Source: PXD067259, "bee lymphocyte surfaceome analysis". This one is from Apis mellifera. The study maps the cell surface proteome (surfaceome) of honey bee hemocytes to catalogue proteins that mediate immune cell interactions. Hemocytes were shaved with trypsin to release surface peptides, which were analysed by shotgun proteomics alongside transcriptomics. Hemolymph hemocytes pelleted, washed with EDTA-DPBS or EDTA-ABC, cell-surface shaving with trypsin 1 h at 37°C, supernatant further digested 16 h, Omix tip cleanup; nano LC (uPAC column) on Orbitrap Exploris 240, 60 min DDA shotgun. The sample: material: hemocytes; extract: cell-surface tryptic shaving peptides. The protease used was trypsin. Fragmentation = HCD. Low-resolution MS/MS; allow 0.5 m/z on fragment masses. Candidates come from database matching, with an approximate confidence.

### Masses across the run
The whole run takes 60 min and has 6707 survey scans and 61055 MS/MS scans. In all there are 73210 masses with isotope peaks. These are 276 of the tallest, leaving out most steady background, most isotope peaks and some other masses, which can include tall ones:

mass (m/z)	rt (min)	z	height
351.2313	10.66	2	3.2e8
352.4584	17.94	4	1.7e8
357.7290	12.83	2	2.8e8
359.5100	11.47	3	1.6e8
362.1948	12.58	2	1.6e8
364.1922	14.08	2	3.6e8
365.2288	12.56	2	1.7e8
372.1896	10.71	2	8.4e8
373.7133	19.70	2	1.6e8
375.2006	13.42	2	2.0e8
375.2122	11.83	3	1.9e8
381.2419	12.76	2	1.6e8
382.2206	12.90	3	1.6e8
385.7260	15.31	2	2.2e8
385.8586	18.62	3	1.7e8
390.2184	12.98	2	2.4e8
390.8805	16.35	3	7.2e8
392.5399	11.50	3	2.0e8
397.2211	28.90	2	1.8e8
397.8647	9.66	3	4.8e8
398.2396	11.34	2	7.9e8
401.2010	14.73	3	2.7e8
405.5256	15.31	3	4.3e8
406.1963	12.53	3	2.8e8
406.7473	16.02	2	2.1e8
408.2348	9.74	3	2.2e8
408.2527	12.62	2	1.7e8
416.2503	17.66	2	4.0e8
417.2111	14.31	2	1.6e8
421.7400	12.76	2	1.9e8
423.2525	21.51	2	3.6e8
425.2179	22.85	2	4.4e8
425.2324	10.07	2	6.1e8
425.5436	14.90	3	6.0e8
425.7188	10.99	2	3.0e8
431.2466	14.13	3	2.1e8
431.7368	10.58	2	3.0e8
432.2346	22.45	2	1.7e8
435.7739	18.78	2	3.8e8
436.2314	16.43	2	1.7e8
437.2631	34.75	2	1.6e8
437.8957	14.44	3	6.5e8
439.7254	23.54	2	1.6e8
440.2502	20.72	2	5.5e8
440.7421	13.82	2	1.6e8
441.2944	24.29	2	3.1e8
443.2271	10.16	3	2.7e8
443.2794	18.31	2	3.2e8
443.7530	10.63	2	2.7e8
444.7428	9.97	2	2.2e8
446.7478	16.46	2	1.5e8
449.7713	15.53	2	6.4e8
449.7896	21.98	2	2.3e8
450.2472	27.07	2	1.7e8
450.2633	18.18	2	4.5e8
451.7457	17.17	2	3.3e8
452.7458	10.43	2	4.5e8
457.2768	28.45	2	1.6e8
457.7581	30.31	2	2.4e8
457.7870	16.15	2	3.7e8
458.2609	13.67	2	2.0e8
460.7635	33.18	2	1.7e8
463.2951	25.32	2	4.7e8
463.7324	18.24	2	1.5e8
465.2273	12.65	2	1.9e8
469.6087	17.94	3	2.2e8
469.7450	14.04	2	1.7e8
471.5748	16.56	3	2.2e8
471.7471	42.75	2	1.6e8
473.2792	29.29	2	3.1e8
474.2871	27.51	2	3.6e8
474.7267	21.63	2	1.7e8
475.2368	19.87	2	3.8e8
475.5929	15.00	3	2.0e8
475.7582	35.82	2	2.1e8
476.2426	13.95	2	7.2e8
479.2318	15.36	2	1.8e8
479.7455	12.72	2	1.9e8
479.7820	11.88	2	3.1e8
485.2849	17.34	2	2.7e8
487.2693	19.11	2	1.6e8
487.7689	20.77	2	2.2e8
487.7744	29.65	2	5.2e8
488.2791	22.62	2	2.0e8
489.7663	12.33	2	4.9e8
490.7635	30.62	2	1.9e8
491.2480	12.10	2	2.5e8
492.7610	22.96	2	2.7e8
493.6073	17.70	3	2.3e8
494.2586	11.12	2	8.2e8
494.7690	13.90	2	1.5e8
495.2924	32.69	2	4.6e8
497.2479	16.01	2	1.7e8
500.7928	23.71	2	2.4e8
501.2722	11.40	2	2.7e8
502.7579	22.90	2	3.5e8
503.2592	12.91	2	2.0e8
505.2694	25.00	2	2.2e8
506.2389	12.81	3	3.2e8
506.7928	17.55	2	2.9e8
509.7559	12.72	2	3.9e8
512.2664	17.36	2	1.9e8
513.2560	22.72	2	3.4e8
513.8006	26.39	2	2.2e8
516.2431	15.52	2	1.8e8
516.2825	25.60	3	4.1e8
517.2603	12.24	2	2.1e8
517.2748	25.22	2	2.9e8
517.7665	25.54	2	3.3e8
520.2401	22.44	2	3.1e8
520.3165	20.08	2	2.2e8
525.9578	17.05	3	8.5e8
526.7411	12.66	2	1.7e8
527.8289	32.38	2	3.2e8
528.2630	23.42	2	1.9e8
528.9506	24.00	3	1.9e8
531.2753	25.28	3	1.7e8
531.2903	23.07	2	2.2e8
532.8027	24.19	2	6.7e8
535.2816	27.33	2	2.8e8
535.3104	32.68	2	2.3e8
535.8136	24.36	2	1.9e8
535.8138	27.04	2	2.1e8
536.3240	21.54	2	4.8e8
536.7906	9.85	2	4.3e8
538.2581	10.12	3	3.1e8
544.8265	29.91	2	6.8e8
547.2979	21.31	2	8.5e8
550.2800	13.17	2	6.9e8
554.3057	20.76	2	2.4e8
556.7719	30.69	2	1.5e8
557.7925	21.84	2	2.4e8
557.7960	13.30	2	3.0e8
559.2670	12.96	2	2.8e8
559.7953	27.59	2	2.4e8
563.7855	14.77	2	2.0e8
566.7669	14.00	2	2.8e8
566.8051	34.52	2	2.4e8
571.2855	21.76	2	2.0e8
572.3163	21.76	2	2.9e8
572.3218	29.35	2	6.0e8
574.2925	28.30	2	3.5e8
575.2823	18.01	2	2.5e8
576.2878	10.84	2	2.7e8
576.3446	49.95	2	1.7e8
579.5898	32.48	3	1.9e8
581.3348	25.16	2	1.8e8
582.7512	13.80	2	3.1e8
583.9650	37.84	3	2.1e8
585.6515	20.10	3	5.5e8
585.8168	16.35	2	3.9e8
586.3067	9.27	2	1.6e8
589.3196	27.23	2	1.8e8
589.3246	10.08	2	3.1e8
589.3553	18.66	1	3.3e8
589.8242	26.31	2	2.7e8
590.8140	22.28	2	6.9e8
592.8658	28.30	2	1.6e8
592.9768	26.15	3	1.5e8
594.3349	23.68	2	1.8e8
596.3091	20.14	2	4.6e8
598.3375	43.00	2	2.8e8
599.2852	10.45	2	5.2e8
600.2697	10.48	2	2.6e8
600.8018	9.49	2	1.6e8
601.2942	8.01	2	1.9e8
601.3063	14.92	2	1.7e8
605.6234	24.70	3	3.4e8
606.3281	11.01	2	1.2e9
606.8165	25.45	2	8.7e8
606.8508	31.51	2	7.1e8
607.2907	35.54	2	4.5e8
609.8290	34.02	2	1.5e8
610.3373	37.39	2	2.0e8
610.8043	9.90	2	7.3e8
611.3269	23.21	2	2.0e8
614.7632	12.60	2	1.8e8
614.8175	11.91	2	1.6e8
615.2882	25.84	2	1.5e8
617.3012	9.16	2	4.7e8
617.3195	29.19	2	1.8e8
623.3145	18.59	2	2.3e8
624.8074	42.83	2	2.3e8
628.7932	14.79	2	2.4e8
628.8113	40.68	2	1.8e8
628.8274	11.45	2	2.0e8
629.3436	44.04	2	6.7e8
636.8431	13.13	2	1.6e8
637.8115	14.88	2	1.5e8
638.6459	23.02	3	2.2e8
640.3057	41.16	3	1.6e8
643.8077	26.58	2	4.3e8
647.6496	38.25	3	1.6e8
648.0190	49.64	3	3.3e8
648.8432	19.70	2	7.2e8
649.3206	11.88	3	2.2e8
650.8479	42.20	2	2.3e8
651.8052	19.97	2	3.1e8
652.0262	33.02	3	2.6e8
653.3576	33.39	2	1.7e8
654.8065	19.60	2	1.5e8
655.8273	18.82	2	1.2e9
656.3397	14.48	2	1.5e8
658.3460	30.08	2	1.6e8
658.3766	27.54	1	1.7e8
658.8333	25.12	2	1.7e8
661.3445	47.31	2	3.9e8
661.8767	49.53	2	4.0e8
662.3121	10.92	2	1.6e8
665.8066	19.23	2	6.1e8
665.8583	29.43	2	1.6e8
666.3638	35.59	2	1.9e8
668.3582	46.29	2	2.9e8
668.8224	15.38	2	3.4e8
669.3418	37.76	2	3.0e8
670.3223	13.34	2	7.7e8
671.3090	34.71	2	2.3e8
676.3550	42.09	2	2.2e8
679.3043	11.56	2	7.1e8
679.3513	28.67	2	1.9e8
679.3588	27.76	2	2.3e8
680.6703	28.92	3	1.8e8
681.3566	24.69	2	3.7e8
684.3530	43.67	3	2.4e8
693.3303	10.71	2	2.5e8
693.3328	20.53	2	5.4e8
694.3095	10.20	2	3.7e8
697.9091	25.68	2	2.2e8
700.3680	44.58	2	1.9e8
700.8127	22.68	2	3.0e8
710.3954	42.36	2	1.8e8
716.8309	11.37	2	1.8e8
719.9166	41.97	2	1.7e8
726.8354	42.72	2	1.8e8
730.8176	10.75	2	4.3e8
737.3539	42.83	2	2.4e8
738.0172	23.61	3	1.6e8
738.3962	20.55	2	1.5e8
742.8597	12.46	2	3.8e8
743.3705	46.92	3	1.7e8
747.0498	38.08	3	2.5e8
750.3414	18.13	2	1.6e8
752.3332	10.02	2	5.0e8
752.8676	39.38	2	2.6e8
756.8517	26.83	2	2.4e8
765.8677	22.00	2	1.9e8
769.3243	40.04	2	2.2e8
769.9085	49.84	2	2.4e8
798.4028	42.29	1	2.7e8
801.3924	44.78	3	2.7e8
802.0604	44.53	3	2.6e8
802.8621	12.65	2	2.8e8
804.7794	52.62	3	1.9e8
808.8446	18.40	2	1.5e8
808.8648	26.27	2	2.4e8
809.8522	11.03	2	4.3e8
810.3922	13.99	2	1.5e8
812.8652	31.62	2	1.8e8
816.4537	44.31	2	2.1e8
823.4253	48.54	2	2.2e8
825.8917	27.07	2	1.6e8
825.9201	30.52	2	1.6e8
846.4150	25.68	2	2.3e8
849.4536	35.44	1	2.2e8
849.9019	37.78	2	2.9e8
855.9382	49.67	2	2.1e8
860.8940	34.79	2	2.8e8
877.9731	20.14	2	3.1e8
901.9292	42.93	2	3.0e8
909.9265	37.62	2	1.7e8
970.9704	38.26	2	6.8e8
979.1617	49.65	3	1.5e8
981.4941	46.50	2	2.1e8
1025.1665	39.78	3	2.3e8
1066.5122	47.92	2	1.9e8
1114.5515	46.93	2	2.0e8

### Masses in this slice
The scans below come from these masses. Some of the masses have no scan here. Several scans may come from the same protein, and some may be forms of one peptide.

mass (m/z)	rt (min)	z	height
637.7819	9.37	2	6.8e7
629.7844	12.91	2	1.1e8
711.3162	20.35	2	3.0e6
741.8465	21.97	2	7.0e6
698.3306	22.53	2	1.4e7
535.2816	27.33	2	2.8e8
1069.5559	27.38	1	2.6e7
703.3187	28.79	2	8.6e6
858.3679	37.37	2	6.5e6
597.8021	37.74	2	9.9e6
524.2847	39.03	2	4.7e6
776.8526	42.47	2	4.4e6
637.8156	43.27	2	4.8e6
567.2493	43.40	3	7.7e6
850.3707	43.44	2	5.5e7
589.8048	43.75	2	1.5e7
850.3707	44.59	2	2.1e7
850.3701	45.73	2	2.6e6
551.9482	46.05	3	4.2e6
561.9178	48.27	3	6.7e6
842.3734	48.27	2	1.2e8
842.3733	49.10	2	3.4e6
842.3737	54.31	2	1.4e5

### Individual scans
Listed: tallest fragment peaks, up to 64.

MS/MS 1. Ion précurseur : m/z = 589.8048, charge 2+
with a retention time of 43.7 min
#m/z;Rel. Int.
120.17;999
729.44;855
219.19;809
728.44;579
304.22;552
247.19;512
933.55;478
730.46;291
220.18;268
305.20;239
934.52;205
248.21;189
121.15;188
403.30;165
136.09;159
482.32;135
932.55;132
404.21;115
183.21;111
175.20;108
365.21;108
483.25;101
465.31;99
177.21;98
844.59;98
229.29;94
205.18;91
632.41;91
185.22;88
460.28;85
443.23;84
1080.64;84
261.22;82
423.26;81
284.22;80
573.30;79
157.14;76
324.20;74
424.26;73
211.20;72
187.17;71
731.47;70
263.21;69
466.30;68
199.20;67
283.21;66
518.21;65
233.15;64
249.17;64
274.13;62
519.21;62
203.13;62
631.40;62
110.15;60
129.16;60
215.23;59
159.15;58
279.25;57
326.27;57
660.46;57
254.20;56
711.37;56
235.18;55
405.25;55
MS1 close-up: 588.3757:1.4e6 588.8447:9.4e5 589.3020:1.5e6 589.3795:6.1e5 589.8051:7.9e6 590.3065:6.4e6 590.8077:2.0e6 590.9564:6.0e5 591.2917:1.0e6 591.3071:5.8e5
Assigned peaks: y3 (403.30) | y4 (518.21) | y5 (631.40) | y6 (728.44) | b3 (304.22) | y6-NH3 (711.37) | b2-H2O (229.29) | a2 (219.19) | a4 (423.26) | y2 or b2 (247.19) | y8 or b8 (932.55) | imm(F) (120.17)
Leading candidate: VFGFPLDRPM
Posterior probability: 0.99
Source protein: Hexamerin 70c (Hex70c, A0A8U1C2Y4)

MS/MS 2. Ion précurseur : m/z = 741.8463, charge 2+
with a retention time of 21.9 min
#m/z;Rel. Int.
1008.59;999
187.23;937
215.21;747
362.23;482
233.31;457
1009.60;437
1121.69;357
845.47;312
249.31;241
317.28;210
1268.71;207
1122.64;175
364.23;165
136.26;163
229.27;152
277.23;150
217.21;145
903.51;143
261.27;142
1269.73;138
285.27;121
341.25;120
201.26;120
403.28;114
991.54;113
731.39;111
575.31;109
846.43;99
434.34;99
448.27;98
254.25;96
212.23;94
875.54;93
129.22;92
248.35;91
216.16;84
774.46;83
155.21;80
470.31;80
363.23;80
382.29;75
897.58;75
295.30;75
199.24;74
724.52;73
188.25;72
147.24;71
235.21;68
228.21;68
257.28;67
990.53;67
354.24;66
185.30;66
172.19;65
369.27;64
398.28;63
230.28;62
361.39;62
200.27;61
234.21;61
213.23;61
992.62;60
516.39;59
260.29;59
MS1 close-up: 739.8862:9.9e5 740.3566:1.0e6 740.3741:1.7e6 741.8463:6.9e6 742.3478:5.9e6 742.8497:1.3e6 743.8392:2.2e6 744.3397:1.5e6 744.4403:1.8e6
Assigned peaks: y2 (235.21) | y3 (364.23) | y5 (575.31) | y6 (731.39) | y7 (845.47) | y8 (1008.59) | y9 (1121.69) | y10 (1268.71) | b2 (215.21) | b3 (362.23) | y2-H2O (217.21) | y8-H2O (990.53) | y8-NH3 (991.54) | a2 (187.23) | a6 (724.52) | imm(Y) (136.26) | b3 isotope (363.23) | y7 isotope (846.43) | y8-NH3 isotope (992.62) | y8 isotope (1009.60) | y9 isotope (1122.64) | y10 isotope (1269.73)
Leading candidate: DVFIYNRPNEES
Posterior probability: 0.99
Source protein: Hexamerin 70c (Hex70c, A0A8U1C2Y4)

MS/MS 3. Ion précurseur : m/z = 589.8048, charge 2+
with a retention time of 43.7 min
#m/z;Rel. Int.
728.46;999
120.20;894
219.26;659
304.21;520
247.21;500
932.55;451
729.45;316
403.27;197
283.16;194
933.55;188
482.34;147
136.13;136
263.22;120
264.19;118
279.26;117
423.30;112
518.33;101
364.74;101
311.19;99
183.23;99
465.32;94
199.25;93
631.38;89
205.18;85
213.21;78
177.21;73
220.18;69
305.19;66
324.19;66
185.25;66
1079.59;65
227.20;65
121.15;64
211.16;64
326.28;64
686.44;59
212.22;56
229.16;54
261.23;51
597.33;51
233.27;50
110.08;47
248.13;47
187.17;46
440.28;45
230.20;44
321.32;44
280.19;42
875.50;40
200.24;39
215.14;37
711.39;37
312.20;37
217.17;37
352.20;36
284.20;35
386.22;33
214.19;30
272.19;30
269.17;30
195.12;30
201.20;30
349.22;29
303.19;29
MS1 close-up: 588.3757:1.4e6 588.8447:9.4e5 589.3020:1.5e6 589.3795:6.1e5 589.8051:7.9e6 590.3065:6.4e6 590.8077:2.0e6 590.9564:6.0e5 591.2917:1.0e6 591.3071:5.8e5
Same precursor as scan 1 and at about the same time. Recurring here: that scan's b3, y3, y4, y5 and y6.
Assigned peaks: y3 (403.27) | y4 (518.33) | y5 (631.38) | y6 (728.46) | y6++ (364.74) | y7 (875.50) | y8 (932.55) | y9 (1079.59) | b3 (304.21) | y3-NH3 (386.22) | y6-NH3 (711.39) | a2 (219.26) | a4 (423.30) | y2 or b2 (247.21) | imm(F) (120.20) | y6 isotope (729.45) | y8 isotope (933.55)
Leading candidate: VFGFPLDRPM
Posterior probability: 0.99
Source protein: Hexamerin 70c (Hex70c, A0A8U1C2Y4)

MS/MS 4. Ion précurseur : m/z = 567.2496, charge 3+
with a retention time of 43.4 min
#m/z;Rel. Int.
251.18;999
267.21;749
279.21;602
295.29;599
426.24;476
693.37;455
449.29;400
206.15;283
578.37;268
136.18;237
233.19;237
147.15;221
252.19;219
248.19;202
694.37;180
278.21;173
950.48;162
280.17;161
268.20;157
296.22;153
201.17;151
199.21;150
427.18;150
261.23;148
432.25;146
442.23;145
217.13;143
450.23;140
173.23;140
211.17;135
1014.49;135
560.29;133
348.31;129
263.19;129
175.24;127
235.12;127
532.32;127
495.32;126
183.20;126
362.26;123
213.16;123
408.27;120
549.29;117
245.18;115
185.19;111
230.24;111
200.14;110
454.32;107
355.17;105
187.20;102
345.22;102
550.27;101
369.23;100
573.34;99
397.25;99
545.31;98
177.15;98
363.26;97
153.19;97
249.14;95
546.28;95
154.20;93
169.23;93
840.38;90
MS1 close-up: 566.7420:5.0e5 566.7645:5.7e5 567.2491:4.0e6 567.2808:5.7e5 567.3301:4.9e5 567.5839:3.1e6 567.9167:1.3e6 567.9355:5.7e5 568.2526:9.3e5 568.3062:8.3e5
Assigned peaks: y1 (147.15) | y2 (248.19) | y3 (362.26) | y4 (449.29) | y5 (578.37) | y6 (693.37) | y7 (840.38) | y9 (1014.49) | b2 (279.21) | b3 (426.24) | b4 (573.34) | y2-H2O (230.24) | y3-NH3 (345.22) | y4-NH3 (432.25) | y5-H2O (560.29) | b3-H2O (408.27) | a2 (251.18) | a4 (545.31) | b3 isotope (427.18) | y4 isotope (450.23) | y6 isotope (694.37)
Leading candidate: MFFFLSSM(+15.99)DESNTK
Posterior probability: 0.99
Source protein: Hexamerin 70c (Hex70c, A0A8U1C2Y4)

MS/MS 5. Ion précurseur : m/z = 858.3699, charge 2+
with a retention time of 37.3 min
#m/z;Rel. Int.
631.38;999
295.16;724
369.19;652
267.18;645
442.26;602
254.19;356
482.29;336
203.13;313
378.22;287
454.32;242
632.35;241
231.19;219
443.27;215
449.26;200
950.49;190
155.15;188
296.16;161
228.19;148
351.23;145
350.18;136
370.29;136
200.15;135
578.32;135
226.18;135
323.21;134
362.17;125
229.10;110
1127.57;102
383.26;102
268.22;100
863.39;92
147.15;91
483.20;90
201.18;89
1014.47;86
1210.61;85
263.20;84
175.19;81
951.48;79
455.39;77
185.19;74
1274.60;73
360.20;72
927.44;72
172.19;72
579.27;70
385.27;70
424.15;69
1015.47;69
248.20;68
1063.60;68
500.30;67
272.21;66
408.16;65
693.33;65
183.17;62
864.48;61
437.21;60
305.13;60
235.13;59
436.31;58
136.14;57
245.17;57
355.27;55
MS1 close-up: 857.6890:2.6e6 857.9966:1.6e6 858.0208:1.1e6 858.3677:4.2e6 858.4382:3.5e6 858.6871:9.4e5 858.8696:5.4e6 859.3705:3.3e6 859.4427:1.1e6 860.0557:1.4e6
Against scan 4, this peptide measures about 16.00 Da heavier. Shared peaks include scan 4's y1, y2, y3, y4, y5, y6 and y9. Moved by the same mass: scan 4's b2 to 295.16, b3 to 442.26.
Assigned peaks: y1 (147.15) | y2 (248.20) | y3 (362.17) | y4 (449.26) | y5 (578.32) | y6 (693.33) | y8 (927.44) | y9 (1014.47) | y10 (1127.57) | y11 (1274.60) | b2 (295.16) | b3 (442.26) | y2-NH3 (231.19) | b3-H2O (424.15) | a2 (267.18) | b3 isotope (443.27) | y9 isotope (1015.47)
Leading candidate: M(+15.99)FFFLSSM(+15.99)DESNTK
Posterior probability: 0.99
Source protein: Hexamerin 70c (Hex70c, A0A8U1C2Y4)

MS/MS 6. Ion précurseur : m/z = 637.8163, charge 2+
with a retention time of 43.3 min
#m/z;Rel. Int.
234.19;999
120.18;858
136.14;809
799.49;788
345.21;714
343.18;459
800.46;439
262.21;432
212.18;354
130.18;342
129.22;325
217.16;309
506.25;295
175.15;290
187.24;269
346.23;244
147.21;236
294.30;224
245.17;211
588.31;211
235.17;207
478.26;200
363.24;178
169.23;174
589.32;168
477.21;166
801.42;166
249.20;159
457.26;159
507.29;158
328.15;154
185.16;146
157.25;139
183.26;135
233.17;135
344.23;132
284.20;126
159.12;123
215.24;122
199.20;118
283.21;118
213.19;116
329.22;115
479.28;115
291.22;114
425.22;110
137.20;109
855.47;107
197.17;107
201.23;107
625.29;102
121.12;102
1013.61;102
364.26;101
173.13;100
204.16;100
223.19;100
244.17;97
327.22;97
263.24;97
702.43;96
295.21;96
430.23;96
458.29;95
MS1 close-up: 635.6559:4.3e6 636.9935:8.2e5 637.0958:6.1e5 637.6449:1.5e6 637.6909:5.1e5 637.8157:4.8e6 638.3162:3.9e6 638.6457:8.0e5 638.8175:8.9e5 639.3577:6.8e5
Assigned peaks: y1 (147.21) | y2 (294.30) | y3 (457.26) | y4 (588.31) | y5 (702.43) | y6 (799.49) | y8 (1013.61) | b2 (262.21) | b3 (363.24) | y1-H2O (129.22) | y1-NH3 (130.18) | b2-H2O (244.17) | b2-NH3 (245.17) | b3-H2O (345.21) | a2 (234.19) | imm(F) (120.18) | imm(Y) (136.14) | y6 isotope (800.46)
Leading candidate: NFTIPNMYFK
Posterior probability: 0.99
Source protein: Hexamerin 70c (Hex70c, A0A8U1C2Y4)

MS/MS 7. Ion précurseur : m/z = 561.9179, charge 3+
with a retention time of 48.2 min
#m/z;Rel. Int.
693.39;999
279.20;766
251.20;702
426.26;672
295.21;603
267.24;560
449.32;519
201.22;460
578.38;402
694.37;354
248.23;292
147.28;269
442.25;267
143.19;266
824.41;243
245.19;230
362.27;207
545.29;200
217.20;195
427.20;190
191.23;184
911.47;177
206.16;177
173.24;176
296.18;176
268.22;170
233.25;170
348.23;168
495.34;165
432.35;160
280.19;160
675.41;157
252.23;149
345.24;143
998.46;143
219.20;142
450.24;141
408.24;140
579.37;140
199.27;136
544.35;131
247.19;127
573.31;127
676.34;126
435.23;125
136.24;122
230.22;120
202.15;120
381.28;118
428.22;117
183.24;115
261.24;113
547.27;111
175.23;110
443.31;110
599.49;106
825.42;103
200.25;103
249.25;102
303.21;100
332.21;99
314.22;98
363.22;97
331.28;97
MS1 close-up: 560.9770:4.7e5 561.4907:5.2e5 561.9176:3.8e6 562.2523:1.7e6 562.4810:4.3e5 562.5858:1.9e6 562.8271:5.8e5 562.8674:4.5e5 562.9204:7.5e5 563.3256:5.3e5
Against scan 4, this peptide measures about 16.00 Da lighter. The peaks in common include scan 4's b3, b4, y1, y2, y3, y4, y5 and y6. Moved by the same mass: scan 4's y7 to 824.41, y9 to 998.46.
Assigned peaks: y1 (147.28) | y2 (248.23) | y3 (362.27) | y4 (449.32) | y5 (578.38) | y6 (693.39) | y7 (824.41) | y8 (911.47) | y9 (998.46) | b2 (279.20) | b3 (426.26) | b4 (573.31) | y2-H2O (230.22) | y3-NH3 (345.24) | y6-H2O (675.41) | b3-H2O (408.24) | a2 (251.20) | b3 isotope (427.20) | y4 isotope (450.24) | y5 isotope (579.37) | y6 isotope (694.37) | y7 isotope (825.42)
Leading candidate: MFFFLSSMDESNTK
Posterior probability: 0.99
Source protein: Hexamerin 70c (Hex70c, A0A8U1C2Y4)

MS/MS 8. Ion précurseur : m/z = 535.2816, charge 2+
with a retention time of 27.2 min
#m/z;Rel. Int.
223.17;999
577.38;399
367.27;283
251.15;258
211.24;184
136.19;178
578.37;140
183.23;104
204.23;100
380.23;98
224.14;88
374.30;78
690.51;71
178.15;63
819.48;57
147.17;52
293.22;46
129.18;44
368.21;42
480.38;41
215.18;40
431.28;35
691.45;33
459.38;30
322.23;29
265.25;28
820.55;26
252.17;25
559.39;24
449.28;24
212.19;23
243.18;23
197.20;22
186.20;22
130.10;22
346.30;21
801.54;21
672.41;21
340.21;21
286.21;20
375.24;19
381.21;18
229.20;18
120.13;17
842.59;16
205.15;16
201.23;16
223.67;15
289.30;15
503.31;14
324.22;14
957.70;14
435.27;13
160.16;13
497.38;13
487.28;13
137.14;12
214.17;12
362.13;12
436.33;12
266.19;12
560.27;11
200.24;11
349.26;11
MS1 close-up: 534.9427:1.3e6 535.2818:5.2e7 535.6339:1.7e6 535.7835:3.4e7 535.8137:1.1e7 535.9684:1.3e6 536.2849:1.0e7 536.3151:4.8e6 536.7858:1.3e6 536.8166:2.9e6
Assigned peaks: y1 (147.17) | y2 (204.23) | y3 (367.27) | y4 (480.38) | y5 (577.38) | y6 (690.51) | y7 (819.48) | b2 (251.15) | b3 (380.23) | y1-H2O (129.18) | y2-H2O (186.20) | y5-H2O (559.39) | y7-H2O (801.54) | a2 (223.17) | imm(Y) (136.19) | y3 isotope (368.21) | b3 isotope (381.21) | y5-H2O isotope (560.27) | y5 isotope (578.37) | y6 isotope (691.45) | y7 isotope (820.55)
Leading candidate: SYEIPLYGK
Posterior probability: 0.99
Source protein: Hexamerin 70c (Hex70c, A0A8U1C2Y4)

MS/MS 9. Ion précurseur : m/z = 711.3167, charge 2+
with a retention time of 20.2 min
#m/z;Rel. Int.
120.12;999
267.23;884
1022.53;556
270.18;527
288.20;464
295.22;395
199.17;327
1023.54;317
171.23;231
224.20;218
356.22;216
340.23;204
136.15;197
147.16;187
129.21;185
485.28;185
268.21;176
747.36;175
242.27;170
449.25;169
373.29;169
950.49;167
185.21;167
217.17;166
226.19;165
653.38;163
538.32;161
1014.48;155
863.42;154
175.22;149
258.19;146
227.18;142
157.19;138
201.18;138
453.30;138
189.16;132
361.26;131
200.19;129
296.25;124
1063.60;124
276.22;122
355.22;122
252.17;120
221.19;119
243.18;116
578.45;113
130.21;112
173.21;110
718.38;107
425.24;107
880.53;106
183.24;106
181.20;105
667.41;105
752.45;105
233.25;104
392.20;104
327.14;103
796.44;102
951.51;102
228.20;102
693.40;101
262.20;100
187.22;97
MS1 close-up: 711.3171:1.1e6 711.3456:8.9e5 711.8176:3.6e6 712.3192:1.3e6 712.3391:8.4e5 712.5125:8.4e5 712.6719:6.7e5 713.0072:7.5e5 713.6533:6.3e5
Relative to scan 4, the neutral mass is about 278.11 Da lighter. Recurring here: that scan's y1, y4, y5, y6 and y9. Shifted by that mass: that scan's b4 to 295.22 (b2 here).
Assigned peaks: y1 (147.16) | y4 (449.25) | y5 (578.45) | y6 (693.40) | y9 (1014.48) | b2 (295.22) | y1-H2O (129.21) | a2 (267.23)
Leading candidate: FFLSSM(+15.99)DESNTK
Posterior probability: 0.80
Source protein: Hexamerin 70c (Hex70c, A0A8U1C2Y4), if the peptide is right

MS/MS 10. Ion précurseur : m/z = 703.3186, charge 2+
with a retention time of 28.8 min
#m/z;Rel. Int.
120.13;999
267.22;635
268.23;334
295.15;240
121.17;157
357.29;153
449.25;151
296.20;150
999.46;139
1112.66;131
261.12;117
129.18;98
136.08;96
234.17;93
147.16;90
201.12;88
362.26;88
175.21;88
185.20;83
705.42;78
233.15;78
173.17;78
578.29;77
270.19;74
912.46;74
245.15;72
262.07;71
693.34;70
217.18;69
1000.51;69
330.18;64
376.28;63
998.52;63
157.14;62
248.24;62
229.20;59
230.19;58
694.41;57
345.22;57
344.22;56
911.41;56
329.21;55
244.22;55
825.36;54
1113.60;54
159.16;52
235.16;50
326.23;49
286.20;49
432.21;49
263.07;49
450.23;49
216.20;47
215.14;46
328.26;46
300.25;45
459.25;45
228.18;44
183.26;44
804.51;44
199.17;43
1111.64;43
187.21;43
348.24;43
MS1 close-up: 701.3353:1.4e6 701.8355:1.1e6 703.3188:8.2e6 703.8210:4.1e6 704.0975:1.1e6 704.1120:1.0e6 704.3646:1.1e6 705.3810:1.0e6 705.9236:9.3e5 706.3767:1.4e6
Against scan 7, this peptide measures about 278.11 Da lighter. Shared peaks include scan 7's y1, y2, y3, y4, y5, y6, y8 and y9. Moved by the same mass: that scan's b4 to 295.15 (b2 here).
Assigned peaks: y1 (147.16) | y2 (248.24) | y3 (362.26) | y4 (449.25) | y5 (578.29) | y6 (693.34) | y8 (911.41) | y9 (998.52) | y10 (1111.64) | b2 (295.15) | y1-H2O (129.18) | y3-H2O (344.22) | y3-NH3 (345.22) | y4-NH3 (432.21) | a2 (267.22) | y4 isotope (450.23)
Leading candidate: FFLSSMDESNTK
Posterior probability: 0.99
Source protein: Hexamerin 70c (Hex70c, A0A8U1C2Y4)

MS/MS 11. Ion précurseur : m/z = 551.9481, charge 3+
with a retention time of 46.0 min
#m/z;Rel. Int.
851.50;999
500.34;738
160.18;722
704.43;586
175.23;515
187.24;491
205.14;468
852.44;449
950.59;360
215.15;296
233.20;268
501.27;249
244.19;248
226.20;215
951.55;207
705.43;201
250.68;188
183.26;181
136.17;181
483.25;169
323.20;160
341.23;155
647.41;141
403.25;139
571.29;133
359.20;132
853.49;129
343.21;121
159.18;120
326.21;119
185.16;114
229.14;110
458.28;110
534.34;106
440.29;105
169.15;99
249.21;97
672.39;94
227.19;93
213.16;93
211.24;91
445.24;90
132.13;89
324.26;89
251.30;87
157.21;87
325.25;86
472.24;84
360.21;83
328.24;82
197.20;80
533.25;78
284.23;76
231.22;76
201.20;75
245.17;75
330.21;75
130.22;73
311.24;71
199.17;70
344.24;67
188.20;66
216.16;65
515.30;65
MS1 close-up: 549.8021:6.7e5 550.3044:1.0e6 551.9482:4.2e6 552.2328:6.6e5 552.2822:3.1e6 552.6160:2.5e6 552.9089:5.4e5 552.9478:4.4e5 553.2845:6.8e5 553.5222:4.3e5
Assigned peaks: y1 (175.23) | y3 (403.25) | y4 (500.34) | y4++ (250.68) | y5 (647.41) | y7 (851.50) | y8 (950.59) | b2 (233.20) | b4++ (231.22) | y1-H2O (157.21) | b2-H2O (215.15) | b3-H2O (328.24) | a2 (205.14) | y6 or b6 (704.43) | y4 isotope (501.27) | y7 isotope (852.44) | y8 isotope (951.55)
Leading candidate: MTLDDKVFGFPLDR
Posterior probability: 0.99
Source protein: Hexamerin 70c (Hex70c, A0A8U1C2Y4)

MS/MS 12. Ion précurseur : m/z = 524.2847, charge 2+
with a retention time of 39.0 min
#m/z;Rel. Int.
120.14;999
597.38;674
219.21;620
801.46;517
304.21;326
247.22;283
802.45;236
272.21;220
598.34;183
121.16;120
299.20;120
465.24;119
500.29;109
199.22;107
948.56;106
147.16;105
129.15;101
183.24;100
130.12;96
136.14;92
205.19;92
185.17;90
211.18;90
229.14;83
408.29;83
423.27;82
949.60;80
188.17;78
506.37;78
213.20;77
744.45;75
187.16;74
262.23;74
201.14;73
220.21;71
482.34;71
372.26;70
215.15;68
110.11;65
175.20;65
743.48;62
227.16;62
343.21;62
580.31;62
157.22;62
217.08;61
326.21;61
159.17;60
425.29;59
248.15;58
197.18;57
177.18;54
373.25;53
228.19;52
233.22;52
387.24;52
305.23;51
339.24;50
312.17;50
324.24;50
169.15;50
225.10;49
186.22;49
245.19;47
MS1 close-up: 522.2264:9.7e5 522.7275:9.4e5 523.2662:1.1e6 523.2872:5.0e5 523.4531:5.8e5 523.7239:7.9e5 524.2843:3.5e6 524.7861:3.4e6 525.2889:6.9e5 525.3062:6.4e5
Against scan 1, this peptide measures about 131.04 Da lighter. Recurring here: scan 1's b3. Moved by the same mass: that scan's y3 to 272.21 (y2 here), y4 to 387.24 (y3 here), y5 to 500.29 (y4 here), y6 to 597.38 (y5 here).
Assigned peaks: y2 (272.21) | y3 (387.24) | y4 (500.29) | y5 (597.38) | y5++ (299.20) | y6 (744.45) | y7 (801.46) | y8 (948.56) | b2 (247.22) | b3 (304.21) | y4-H2O (482.34) | y5-NH3 (580.31) | b2-H2O (229.14) | a2 (219.21) | a4 (423.27) | imm(F) (120.14) | y5 isotope (598.34) | y7 isotope (802.45) | y8 isotope (949.60)
Leading candidate: VFGFPLDRP
Posterior probability: 0.99
Source protein: Hexamerin 70c (Hex70c, A0A8U1C2Y4)

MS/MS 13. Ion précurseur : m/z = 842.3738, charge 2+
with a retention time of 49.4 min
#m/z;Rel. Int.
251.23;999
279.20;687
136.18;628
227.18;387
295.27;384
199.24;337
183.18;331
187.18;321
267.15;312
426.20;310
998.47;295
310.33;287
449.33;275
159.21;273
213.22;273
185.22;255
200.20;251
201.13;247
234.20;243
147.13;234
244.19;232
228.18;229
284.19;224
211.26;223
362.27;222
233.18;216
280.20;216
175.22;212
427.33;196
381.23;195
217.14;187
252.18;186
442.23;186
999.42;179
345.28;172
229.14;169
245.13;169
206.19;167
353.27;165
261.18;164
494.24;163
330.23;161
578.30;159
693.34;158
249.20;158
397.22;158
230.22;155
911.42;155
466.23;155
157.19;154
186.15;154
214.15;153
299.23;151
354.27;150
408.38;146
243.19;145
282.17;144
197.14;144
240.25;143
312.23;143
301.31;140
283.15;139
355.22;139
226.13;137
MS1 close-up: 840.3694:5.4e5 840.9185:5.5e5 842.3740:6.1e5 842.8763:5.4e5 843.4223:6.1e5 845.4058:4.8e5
The same neutral mass as scan 7, in a different charge state. The peaks in common include that scan's b3, y1, y3, y4, y5, y6, y8 and y9.
Assigned peaks: y1 (147.13) | y3 (362.27) | y4 (449.33) | y5 (578.30) | y6 (693.34) | y8 (911.42) | y9 (998.47) | b2 (279.20) | b3 (426.20) | y3-NH3 (345.28) | b2-H2O (261.18) | a2 (251.23) | y9 isotope (999.42)
Leading candidate: MFFFLSSMDESNTK
Posterior probability: 0.98
Source protein: Hexamerin 70c (Hex70c, A0A8U1C2Y4)

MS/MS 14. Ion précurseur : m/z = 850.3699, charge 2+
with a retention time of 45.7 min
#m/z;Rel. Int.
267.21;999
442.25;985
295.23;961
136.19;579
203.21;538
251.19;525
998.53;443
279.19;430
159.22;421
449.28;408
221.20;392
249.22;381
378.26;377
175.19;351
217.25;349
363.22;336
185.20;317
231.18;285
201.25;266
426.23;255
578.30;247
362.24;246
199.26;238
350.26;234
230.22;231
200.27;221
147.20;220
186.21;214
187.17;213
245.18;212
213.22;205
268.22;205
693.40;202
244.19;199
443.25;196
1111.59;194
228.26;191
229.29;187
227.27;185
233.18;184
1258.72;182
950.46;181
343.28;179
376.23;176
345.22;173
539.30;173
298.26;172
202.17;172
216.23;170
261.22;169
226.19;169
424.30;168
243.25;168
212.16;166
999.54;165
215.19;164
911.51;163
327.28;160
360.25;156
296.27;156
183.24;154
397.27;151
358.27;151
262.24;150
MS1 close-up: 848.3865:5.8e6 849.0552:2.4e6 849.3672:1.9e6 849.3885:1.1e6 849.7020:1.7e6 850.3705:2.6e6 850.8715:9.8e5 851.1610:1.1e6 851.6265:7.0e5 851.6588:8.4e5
The same neutral mass as scan 4, in a different charge state, but 2 min later. A modification may sit on another residue here, which would move the fragments between the two sites. Recurring here: scan 4's y1, y3, y4, y5 and y6.
Assigned peaks: y1 (147.20) | y3 (362.24) | y4 (449.28) | y5 (578.30) | y6 (693.40) | y8 (911.51) | y9 (998.53) | y10 (1111.59) | y11 (1258.72) | b2 (295.23) | b3 (442.25) | y2-H2O (230.22) | y2-NH3 (231.18) | y3-NH3 (345.22) | b3-H2O (424.30) | a2 (267.21) | b3 isotope (443.25) | y9 isotope (999.54)
Leading candidate: M(+15.99)FFFLSSMDESNTK
Posterior probability: 0.98
Source protein: Hexamerin 70c (Hex70c, A0A8U1C2Y4)

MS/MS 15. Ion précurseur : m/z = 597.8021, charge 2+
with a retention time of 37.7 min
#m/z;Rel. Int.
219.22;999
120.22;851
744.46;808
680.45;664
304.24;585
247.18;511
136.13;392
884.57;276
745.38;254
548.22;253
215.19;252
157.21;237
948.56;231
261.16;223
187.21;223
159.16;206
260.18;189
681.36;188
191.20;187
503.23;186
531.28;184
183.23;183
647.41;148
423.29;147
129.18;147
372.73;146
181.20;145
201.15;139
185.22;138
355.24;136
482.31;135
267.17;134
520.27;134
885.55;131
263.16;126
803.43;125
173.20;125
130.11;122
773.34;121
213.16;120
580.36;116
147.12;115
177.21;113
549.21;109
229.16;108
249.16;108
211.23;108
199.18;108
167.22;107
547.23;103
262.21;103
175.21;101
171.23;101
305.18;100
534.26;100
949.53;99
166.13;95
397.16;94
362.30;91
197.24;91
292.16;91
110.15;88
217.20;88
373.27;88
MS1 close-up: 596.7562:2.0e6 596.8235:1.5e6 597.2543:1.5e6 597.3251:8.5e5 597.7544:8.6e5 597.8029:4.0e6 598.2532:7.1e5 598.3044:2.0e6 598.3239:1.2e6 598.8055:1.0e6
Compared with scan 1, the neutral mass is about 15.99 Da heavier. The peaks in common include that scan's b3. Moved by the same mass: that scan's y4 to 534.26, y5 to 647.41, y6 to 744.46.
Assigned peaks: y1 (166.13) | y2 (263.16) | y4 (534.26) | y5 (647.41) | y6 (744.46) | y6++ (372.73) | y8 (948.56) | b2 (247.18) | b3 (304.24) | b2-H2O (229.16) | a2 (219.22) | a4 (423.29) | imm(F) (120.22) | y6 isotope (745.38) | y8 isotope (949.53)
Leading candidate: VFGFPLDRPM(+15.99)
Posterior probability: 0.99
Source protein: Hexamerin 70c (Hex70c, A0A8U1C2Y4)

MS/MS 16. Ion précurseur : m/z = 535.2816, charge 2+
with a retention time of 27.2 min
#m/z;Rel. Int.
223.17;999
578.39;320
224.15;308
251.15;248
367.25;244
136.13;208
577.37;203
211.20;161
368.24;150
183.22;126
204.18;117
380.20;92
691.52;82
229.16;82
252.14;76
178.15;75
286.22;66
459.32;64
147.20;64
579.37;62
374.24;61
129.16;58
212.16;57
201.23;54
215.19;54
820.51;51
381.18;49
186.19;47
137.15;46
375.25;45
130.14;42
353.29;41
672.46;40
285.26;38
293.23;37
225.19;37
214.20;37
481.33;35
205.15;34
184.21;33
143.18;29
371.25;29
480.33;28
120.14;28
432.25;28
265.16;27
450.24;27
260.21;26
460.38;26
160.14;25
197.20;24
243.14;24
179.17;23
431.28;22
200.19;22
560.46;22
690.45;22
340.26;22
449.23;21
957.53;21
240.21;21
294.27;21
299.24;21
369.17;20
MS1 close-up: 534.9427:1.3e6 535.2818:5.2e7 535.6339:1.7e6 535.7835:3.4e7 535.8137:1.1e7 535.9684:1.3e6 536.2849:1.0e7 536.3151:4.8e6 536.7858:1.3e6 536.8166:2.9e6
Same precursor as scan 8 and at about the same time. Recurring here: scan 8's b2, b3, y1, y2, y3, y4, y5 and y6.
Assigned peaks: y1 (147.20) | y2 (204.18) | y3 (367.25) | y4 (480.33) | y5 (577.37) | y6 (690.45) | b2 (251.15) | b3 (380.20) | y1-H2O (129.16) | y2-H2O (186.19) | y6-H2O (672.46) | a2 (223.17) | imm(Y) (136.13)
Leading candidate: SYEIPLYGK
Posterior probability: 0.99
Source protein: Hexamerin 70c (Hex70c, A0A8U1C2Y4)

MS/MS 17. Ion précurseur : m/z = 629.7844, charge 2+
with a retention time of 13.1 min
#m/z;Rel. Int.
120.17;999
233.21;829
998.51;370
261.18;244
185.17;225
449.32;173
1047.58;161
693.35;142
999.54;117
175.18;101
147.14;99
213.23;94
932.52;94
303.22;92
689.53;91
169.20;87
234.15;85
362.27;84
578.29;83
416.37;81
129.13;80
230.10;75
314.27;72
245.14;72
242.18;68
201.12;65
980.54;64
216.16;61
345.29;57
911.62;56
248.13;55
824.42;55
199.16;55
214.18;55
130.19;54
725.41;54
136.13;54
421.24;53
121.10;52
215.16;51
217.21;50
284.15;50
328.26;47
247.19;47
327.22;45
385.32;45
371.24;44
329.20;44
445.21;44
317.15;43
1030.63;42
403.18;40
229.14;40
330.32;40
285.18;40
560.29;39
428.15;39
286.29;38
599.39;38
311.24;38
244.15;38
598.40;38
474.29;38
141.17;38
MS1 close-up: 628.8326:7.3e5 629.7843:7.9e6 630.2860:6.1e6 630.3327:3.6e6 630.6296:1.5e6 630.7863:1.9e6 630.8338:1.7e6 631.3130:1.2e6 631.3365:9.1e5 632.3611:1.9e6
Compared with scan 10, this peptide measures about 147.07 Da lighter. Recurring here: that scan's y1, y2, y3, y4, y5, y6 and y9.
Assigned peaks: y1 (147.14) | y2 (248.13) | y3 (362.27) | y4 (449.32) | y5 (578.29) | y6 (693.35) | y7 (824.42) | y9 (998.51) | b2 (261.18) | y1-H2O (129.13) | y2-H2O (230.10) | y3-NH3 (345.29) | y5-H2O (560.29) | a2 (233.21) | y9 isotope (999.54)
Leading candidate: FLSSMDESNTK
Posterior probability: 0.99
Source protein: Hexamerin 70c (Hex70c, A0A8U1C2Y4)

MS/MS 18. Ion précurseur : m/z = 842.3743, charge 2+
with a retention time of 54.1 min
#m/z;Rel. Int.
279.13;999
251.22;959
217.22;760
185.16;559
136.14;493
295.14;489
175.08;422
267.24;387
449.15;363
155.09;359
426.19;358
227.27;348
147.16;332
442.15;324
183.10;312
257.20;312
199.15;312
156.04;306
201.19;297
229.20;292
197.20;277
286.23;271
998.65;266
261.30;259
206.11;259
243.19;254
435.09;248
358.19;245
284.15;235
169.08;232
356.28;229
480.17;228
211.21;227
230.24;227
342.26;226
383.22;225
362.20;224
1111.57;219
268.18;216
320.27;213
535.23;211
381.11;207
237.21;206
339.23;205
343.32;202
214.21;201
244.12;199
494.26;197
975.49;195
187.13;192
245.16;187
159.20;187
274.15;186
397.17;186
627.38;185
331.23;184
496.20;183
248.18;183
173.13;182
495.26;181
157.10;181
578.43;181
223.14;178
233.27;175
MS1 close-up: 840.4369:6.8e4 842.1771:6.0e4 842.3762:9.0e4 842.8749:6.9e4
Same precursor as scan 13, but 5 min later. The peaks in common include scan 13's b2, b3, y1, y3, y4 and y5.
Assigned peaks: y1 (147.16) | y2 (248.18) | y3 (362.20) | y4 (449.15) | y5 (578.43) | y10 (1111.57) | b2 (279.13) | b3 (426.19) | a2 (251.22)
Leading candidate: MFFFLSSMDESNTK
Posterior probability: 0.99
Source protein: Hexamerin 70c (Hex70c, A0A8U1C2Y4)

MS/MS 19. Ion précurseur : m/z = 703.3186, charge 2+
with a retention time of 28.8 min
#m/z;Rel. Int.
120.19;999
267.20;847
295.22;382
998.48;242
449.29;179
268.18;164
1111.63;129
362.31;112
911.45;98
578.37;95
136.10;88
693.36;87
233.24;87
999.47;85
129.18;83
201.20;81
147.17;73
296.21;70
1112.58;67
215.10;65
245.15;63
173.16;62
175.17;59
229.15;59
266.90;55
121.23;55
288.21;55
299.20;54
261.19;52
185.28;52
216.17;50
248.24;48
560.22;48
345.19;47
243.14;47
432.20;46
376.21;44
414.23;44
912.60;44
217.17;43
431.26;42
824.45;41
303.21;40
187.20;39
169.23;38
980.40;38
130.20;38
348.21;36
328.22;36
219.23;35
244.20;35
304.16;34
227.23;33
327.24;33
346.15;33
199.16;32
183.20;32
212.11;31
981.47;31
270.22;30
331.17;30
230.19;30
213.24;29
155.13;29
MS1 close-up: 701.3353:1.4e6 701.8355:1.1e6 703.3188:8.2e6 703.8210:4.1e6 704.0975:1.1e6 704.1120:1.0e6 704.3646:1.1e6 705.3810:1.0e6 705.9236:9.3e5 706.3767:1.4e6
The same precursor as scan 10 and at about the same time. Recurring here: that scan's y2, y3, y4, y5, y6, y8, y9 and y10.
Assigned peaks: y1 (147.17) | y2 (248.24) | y3 (362.31) | y4 (449.29) | y5 (578.37) | y6 (693.36) | y7 (824.45) | y8 (911.45) | y9 (998.48) | y10 (1111.63) | b2 (295.22) | y1-H2O (129.18) | y3-NH3 (345.19) | y4-H2O (431.26) | y4-NH3 (432.20) | y9-H2O (980.40) | a2 (267.20) | y8 isotope (912.60) | y9 isotope (999.47) | y10 isotope (1112.58)
Leading candidate: FFLSSMDESNTK
Posterior probability: 0.99
Source protein: Hexamerin 70c (Hex70c, A0A8U1C2Y4)

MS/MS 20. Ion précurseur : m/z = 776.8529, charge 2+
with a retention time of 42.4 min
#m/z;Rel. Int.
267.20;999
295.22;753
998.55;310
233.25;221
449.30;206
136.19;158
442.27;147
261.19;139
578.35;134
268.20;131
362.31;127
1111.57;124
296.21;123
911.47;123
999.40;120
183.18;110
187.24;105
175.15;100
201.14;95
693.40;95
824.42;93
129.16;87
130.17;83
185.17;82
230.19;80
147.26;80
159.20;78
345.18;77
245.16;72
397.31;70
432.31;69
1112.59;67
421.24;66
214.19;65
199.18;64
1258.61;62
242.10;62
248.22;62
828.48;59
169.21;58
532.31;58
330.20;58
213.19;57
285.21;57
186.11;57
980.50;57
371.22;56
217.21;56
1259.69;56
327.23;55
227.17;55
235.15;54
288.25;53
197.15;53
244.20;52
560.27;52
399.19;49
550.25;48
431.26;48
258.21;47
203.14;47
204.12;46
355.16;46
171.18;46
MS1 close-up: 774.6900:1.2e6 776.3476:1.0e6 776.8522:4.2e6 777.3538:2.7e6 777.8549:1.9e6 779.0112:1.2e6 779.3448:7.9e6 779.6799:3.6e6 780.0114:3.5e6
Compared with scan 7, the neutral mass is about 131.04 Da lighter. Shared peaks include that scan's y2, y3, y4, y5, y6, y7, y8 and y9. Moved by the same mass: scan 7's b3 to 295.22 (b2 here), b4 to 442.27 (b3 here).
Assigned peaks: y1 (147.26) | y2 (248.22) | y3 (362.31) | y4 (449.30) | y5 (578.35) | y6 (693.40) | y7 (824.42) | y8 (911.47) | y9 (998.55) | y10 (1111.57) | y11 (1258.61) | b2 (295.22) | b3 (442.27) | y1-H2O (129.16) | y2-H2O (230.19) | y3-NH3 (345.18) | y4-H2O (431.26) | y4-NH3 (432.31) | y5-H2O (560.27) | y9-H2O (980.50) | a2 (267.20) | y9 isotope (999.40) | y10 isotope (1112.59) | y11 isotope (1259.69)
Leading candidate: FFFLSSMDESNTK
Posterior probability: 0.99
Source protein: Hexamerin 70c (Hex70c, A0A8U1C2Y4)

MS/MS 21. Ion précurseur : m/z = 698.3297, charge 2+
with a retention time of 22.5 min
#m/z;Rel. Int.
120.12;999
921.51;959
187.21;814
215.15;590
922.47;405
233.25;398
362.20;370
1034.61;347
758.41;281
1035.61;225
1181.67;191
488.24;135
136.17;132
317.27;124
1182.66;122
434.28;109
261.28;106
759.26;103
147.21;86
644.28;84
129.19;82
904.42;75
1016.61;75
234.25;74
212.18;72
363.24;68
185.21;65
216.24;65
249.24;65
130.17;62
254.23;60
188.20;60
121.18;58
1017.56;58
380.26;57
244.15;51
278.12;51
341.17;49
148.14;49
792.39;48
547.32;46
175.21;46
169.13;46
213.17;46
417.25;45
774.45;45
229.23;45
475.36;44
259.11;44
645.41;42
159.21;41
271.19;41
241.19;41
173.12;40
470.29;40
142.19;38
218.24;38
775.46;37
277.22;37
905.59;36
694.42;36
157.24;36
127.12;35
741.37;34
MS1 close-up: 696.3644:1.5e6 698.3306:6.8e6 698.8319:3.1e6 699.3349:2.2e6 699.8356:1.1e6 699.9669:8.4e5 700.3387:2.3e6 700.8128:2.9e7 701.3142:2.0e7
Relative to scan 2, this peptide measures about 87.03 Da lighter. The peaks in common include that scan's b2 and b3. Shifted by that mass: scan 2's y2 to 148.14 (y1 here), y3 to 277.22 (y2 here), y5 to 488.24 (y4 here), y6 to 644.28 (y5 here), y7 to 758.41 (y6 here).
Assigned peaks: y1 (148.14) | y2 (277.22) | y4 (488.24) | y5 (644.28) | y6 (758.41) | y7 (921.51) | y8 (1034.61) | y9 (1181.67) | b2 (215.15) | b3 (362.20) | b4 (475.36) | y2-H2O (259.11) | y4-H2O (470.29) | y6-NH3 (741.37) | y7-NH3 (904.42) | y8-H2O (1016.61) | a2 (187.21) | imm(F) (120.12) | imm(Y) (136.17) | b3 isotope (363.24) | y5 isotope (645.41) | y6 isotope (759.26) | y7-NH3 isotope (905.59) | y7 isotope (922.47) | y8 isotope (1035.61) | y9 isotope (1182.66)
Leading candidate: DVFIYNRPNEE
Posterior probability: 0.99
Source protein: Hexamerin 70c (Hex70c, A0A8U1C2Y4)

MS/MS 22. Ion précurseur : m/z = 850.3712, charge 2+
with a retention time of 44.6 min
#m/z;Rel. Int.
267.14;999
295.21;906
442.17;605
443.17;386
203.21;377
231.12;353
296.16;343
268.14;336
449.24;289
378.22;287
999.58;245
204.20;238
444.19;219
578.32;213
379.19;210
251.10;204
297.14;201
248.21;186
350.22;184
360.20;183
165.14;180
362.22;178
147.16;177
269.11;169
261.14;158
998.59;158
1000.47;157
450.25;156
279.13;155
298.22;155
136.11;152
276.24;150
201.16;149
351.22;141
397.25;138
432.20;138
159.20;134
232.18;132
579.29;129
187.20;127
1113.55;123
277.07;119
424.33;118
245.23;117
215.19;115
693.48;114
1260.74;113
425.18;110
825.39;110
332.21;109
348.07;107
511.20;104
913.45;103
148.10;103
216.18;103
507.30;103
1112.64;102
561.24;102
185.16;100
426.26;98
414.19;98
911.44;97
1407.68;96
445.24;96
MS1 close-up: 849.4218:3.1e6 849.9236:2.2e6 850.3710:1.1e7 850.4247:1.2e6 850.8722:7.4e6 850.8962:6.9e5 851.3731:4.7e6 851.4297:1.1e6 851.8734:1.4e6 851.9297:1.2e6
Same neutral mass as scan 4, at another charge. A modification may sit on another residue here, which would move the fragments between the two sites. Recurring here: that scan's y1, y2, y3, y4, y5 and y6.
Assigned peaks: y1 (147.16) | y2 (248.21) | y3 (362.22) | y4 (449.24) | y5 (578.32) | y6 (693.48) | y8 (911.44) | y9 (998.59) | b2 (295.21) | b3 (442.17) | y4-NH3 (432.20) | a2 (267.14) | a3 (414.19) | a4 or y5-NH3 (561.24)
Leading candidate: M(+15.99)FFFLSSMDESNTK
Posterior probability: 0.99
Source protein: Hexamerin 70c (Hex70c, A0A8U1C2Y4)

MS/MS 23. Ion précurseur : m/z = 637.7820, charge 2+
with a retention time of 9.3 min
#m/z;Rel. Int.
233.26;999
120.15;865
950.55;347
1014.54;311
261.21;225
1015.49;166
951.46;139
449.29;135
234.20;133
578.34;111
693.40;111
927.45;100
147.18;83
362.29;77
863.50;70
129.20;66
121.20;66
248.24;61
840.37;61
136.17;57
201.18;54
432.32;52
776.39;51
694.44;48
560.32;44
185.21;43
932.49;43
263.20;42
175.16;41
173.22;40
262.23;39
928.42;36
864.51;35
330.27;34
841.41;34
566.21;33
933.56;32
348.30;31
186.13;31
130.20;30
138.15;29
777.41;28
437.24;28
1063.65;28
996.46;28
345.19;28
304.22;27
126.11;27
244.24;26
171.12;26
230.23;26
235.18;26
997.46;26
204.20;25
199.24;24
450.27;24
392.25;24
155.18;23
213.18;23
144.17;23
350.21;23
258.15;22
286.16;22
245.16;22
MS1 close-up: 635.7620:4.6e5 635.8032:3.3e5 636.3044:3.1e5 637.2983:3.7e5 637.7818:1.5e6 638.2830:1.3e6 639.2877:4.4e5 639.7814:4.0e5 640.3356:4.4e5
Relative to scan 17, this peptide measures about 16.00 Da heavier. The peaks in common include scan 17's b2, y1, y2, y3, y4, y5 and y6. Shifted by that mass: scan 17's y7 to 840.37, y9 to 1014.54.
Assigned peaks: y1 (147.18) | y2 (248.24) | y3 (362.29) | y4 (449.29) | y5 (578.34) | y6 (693.40) | y7 (840.37) | y8 (927.45) | y9 (1014.54) | b2 (261.21) | b3 (348.30) | y1-H2O (129.20) | y2-H2O (230.23) | y4-NH3 (432.32) | y5-H2O (560.32) | y9-H2O (996.46) | b3-H2O (330.27) | a2 (233.26) | y4 isotope (450.27) | y6 isotope (694.44) | y7 isotope (841.41) | y8 isotope (928.42) | y9 isotope (1015.49)
Leading candidate: FLSSM(+15.99)DESNTK
Posterior probability: 0.99
Source protein: Hexamerin 70c (Hex70c, A0A8U1C2Y4)

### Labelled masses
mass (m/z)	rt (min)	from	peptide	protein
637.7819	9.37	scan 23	FLSSM(+15.99)DESNTK	Hex70c
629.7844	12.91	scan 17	FLSSMDESNTK	Hex70c
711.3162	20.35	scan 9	FFLSSM(+15.99)DESNTK (uncertain)	Hex70c, if the peptide is right
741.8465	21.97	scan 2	DVFIYNRPNEES	Hex70c
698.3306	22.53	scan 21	DVFIYNRPNEE	Hex70c
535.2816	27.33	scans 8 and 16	SYEIPLYGK	Hex70c
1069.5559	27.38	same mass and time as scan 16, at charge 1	SYEIPLYGK	Hex70c
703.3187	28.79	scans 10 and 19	FFLSSMDESNTK	Hex70c
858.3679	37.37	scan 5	M(+15.99)FFFLSSM(+15.99)DESNTK	Hex70c
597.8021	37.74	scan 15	VFGFPLDRPM(+15.99)	Hex70c
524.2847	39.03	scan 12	VFGFPLDRP	Hex70c
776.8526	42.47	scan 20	FFFLSSMDESNTK	Hex70c
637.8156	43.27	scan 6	NFTIPNMYFK	Hex70c
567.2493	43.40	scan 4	MFFFLSSM(+15.99)DESNTK	Hex70c
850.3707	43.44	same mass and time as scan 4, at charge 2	MFFFLSSM(+15.99)DESNTK	Hex70c
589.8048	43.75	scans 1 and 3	VFGFPLDRPM	Hex70c
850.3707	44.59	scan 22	M(+15.99)FFFLSSMDESNTK	Hex70c
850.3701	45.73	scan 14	M(+15.99)FFFLSSMDESNTK	Hex70c
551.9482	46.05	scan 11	MTLDDKVFGFPLDR	Hex70c
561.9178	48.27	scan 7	MFFFLSSMDESNTK	Hex70c
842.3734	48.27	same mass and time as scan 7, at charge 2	MFFFLSSMDESNTK	Hex70c
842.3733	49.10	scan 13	MFFFLSSMDESNTK	Hex70c
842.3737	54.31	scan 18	MFFFLSSMDESNTK	Hex70c

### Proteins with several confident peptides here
- Scans 1, 2, 3, 4, 5, 6, 7, 8, 10, 11, 12, 13, 14, 15, 16, 17, 18, 19, 20, 21, 22 and 23: 11 peptides of Hexamerin 70c (Hex70c, A0A8U1C2Y4). These scans cover residues 620-658 and 662-683 of its 686 residues. Scan 9 may belong here too.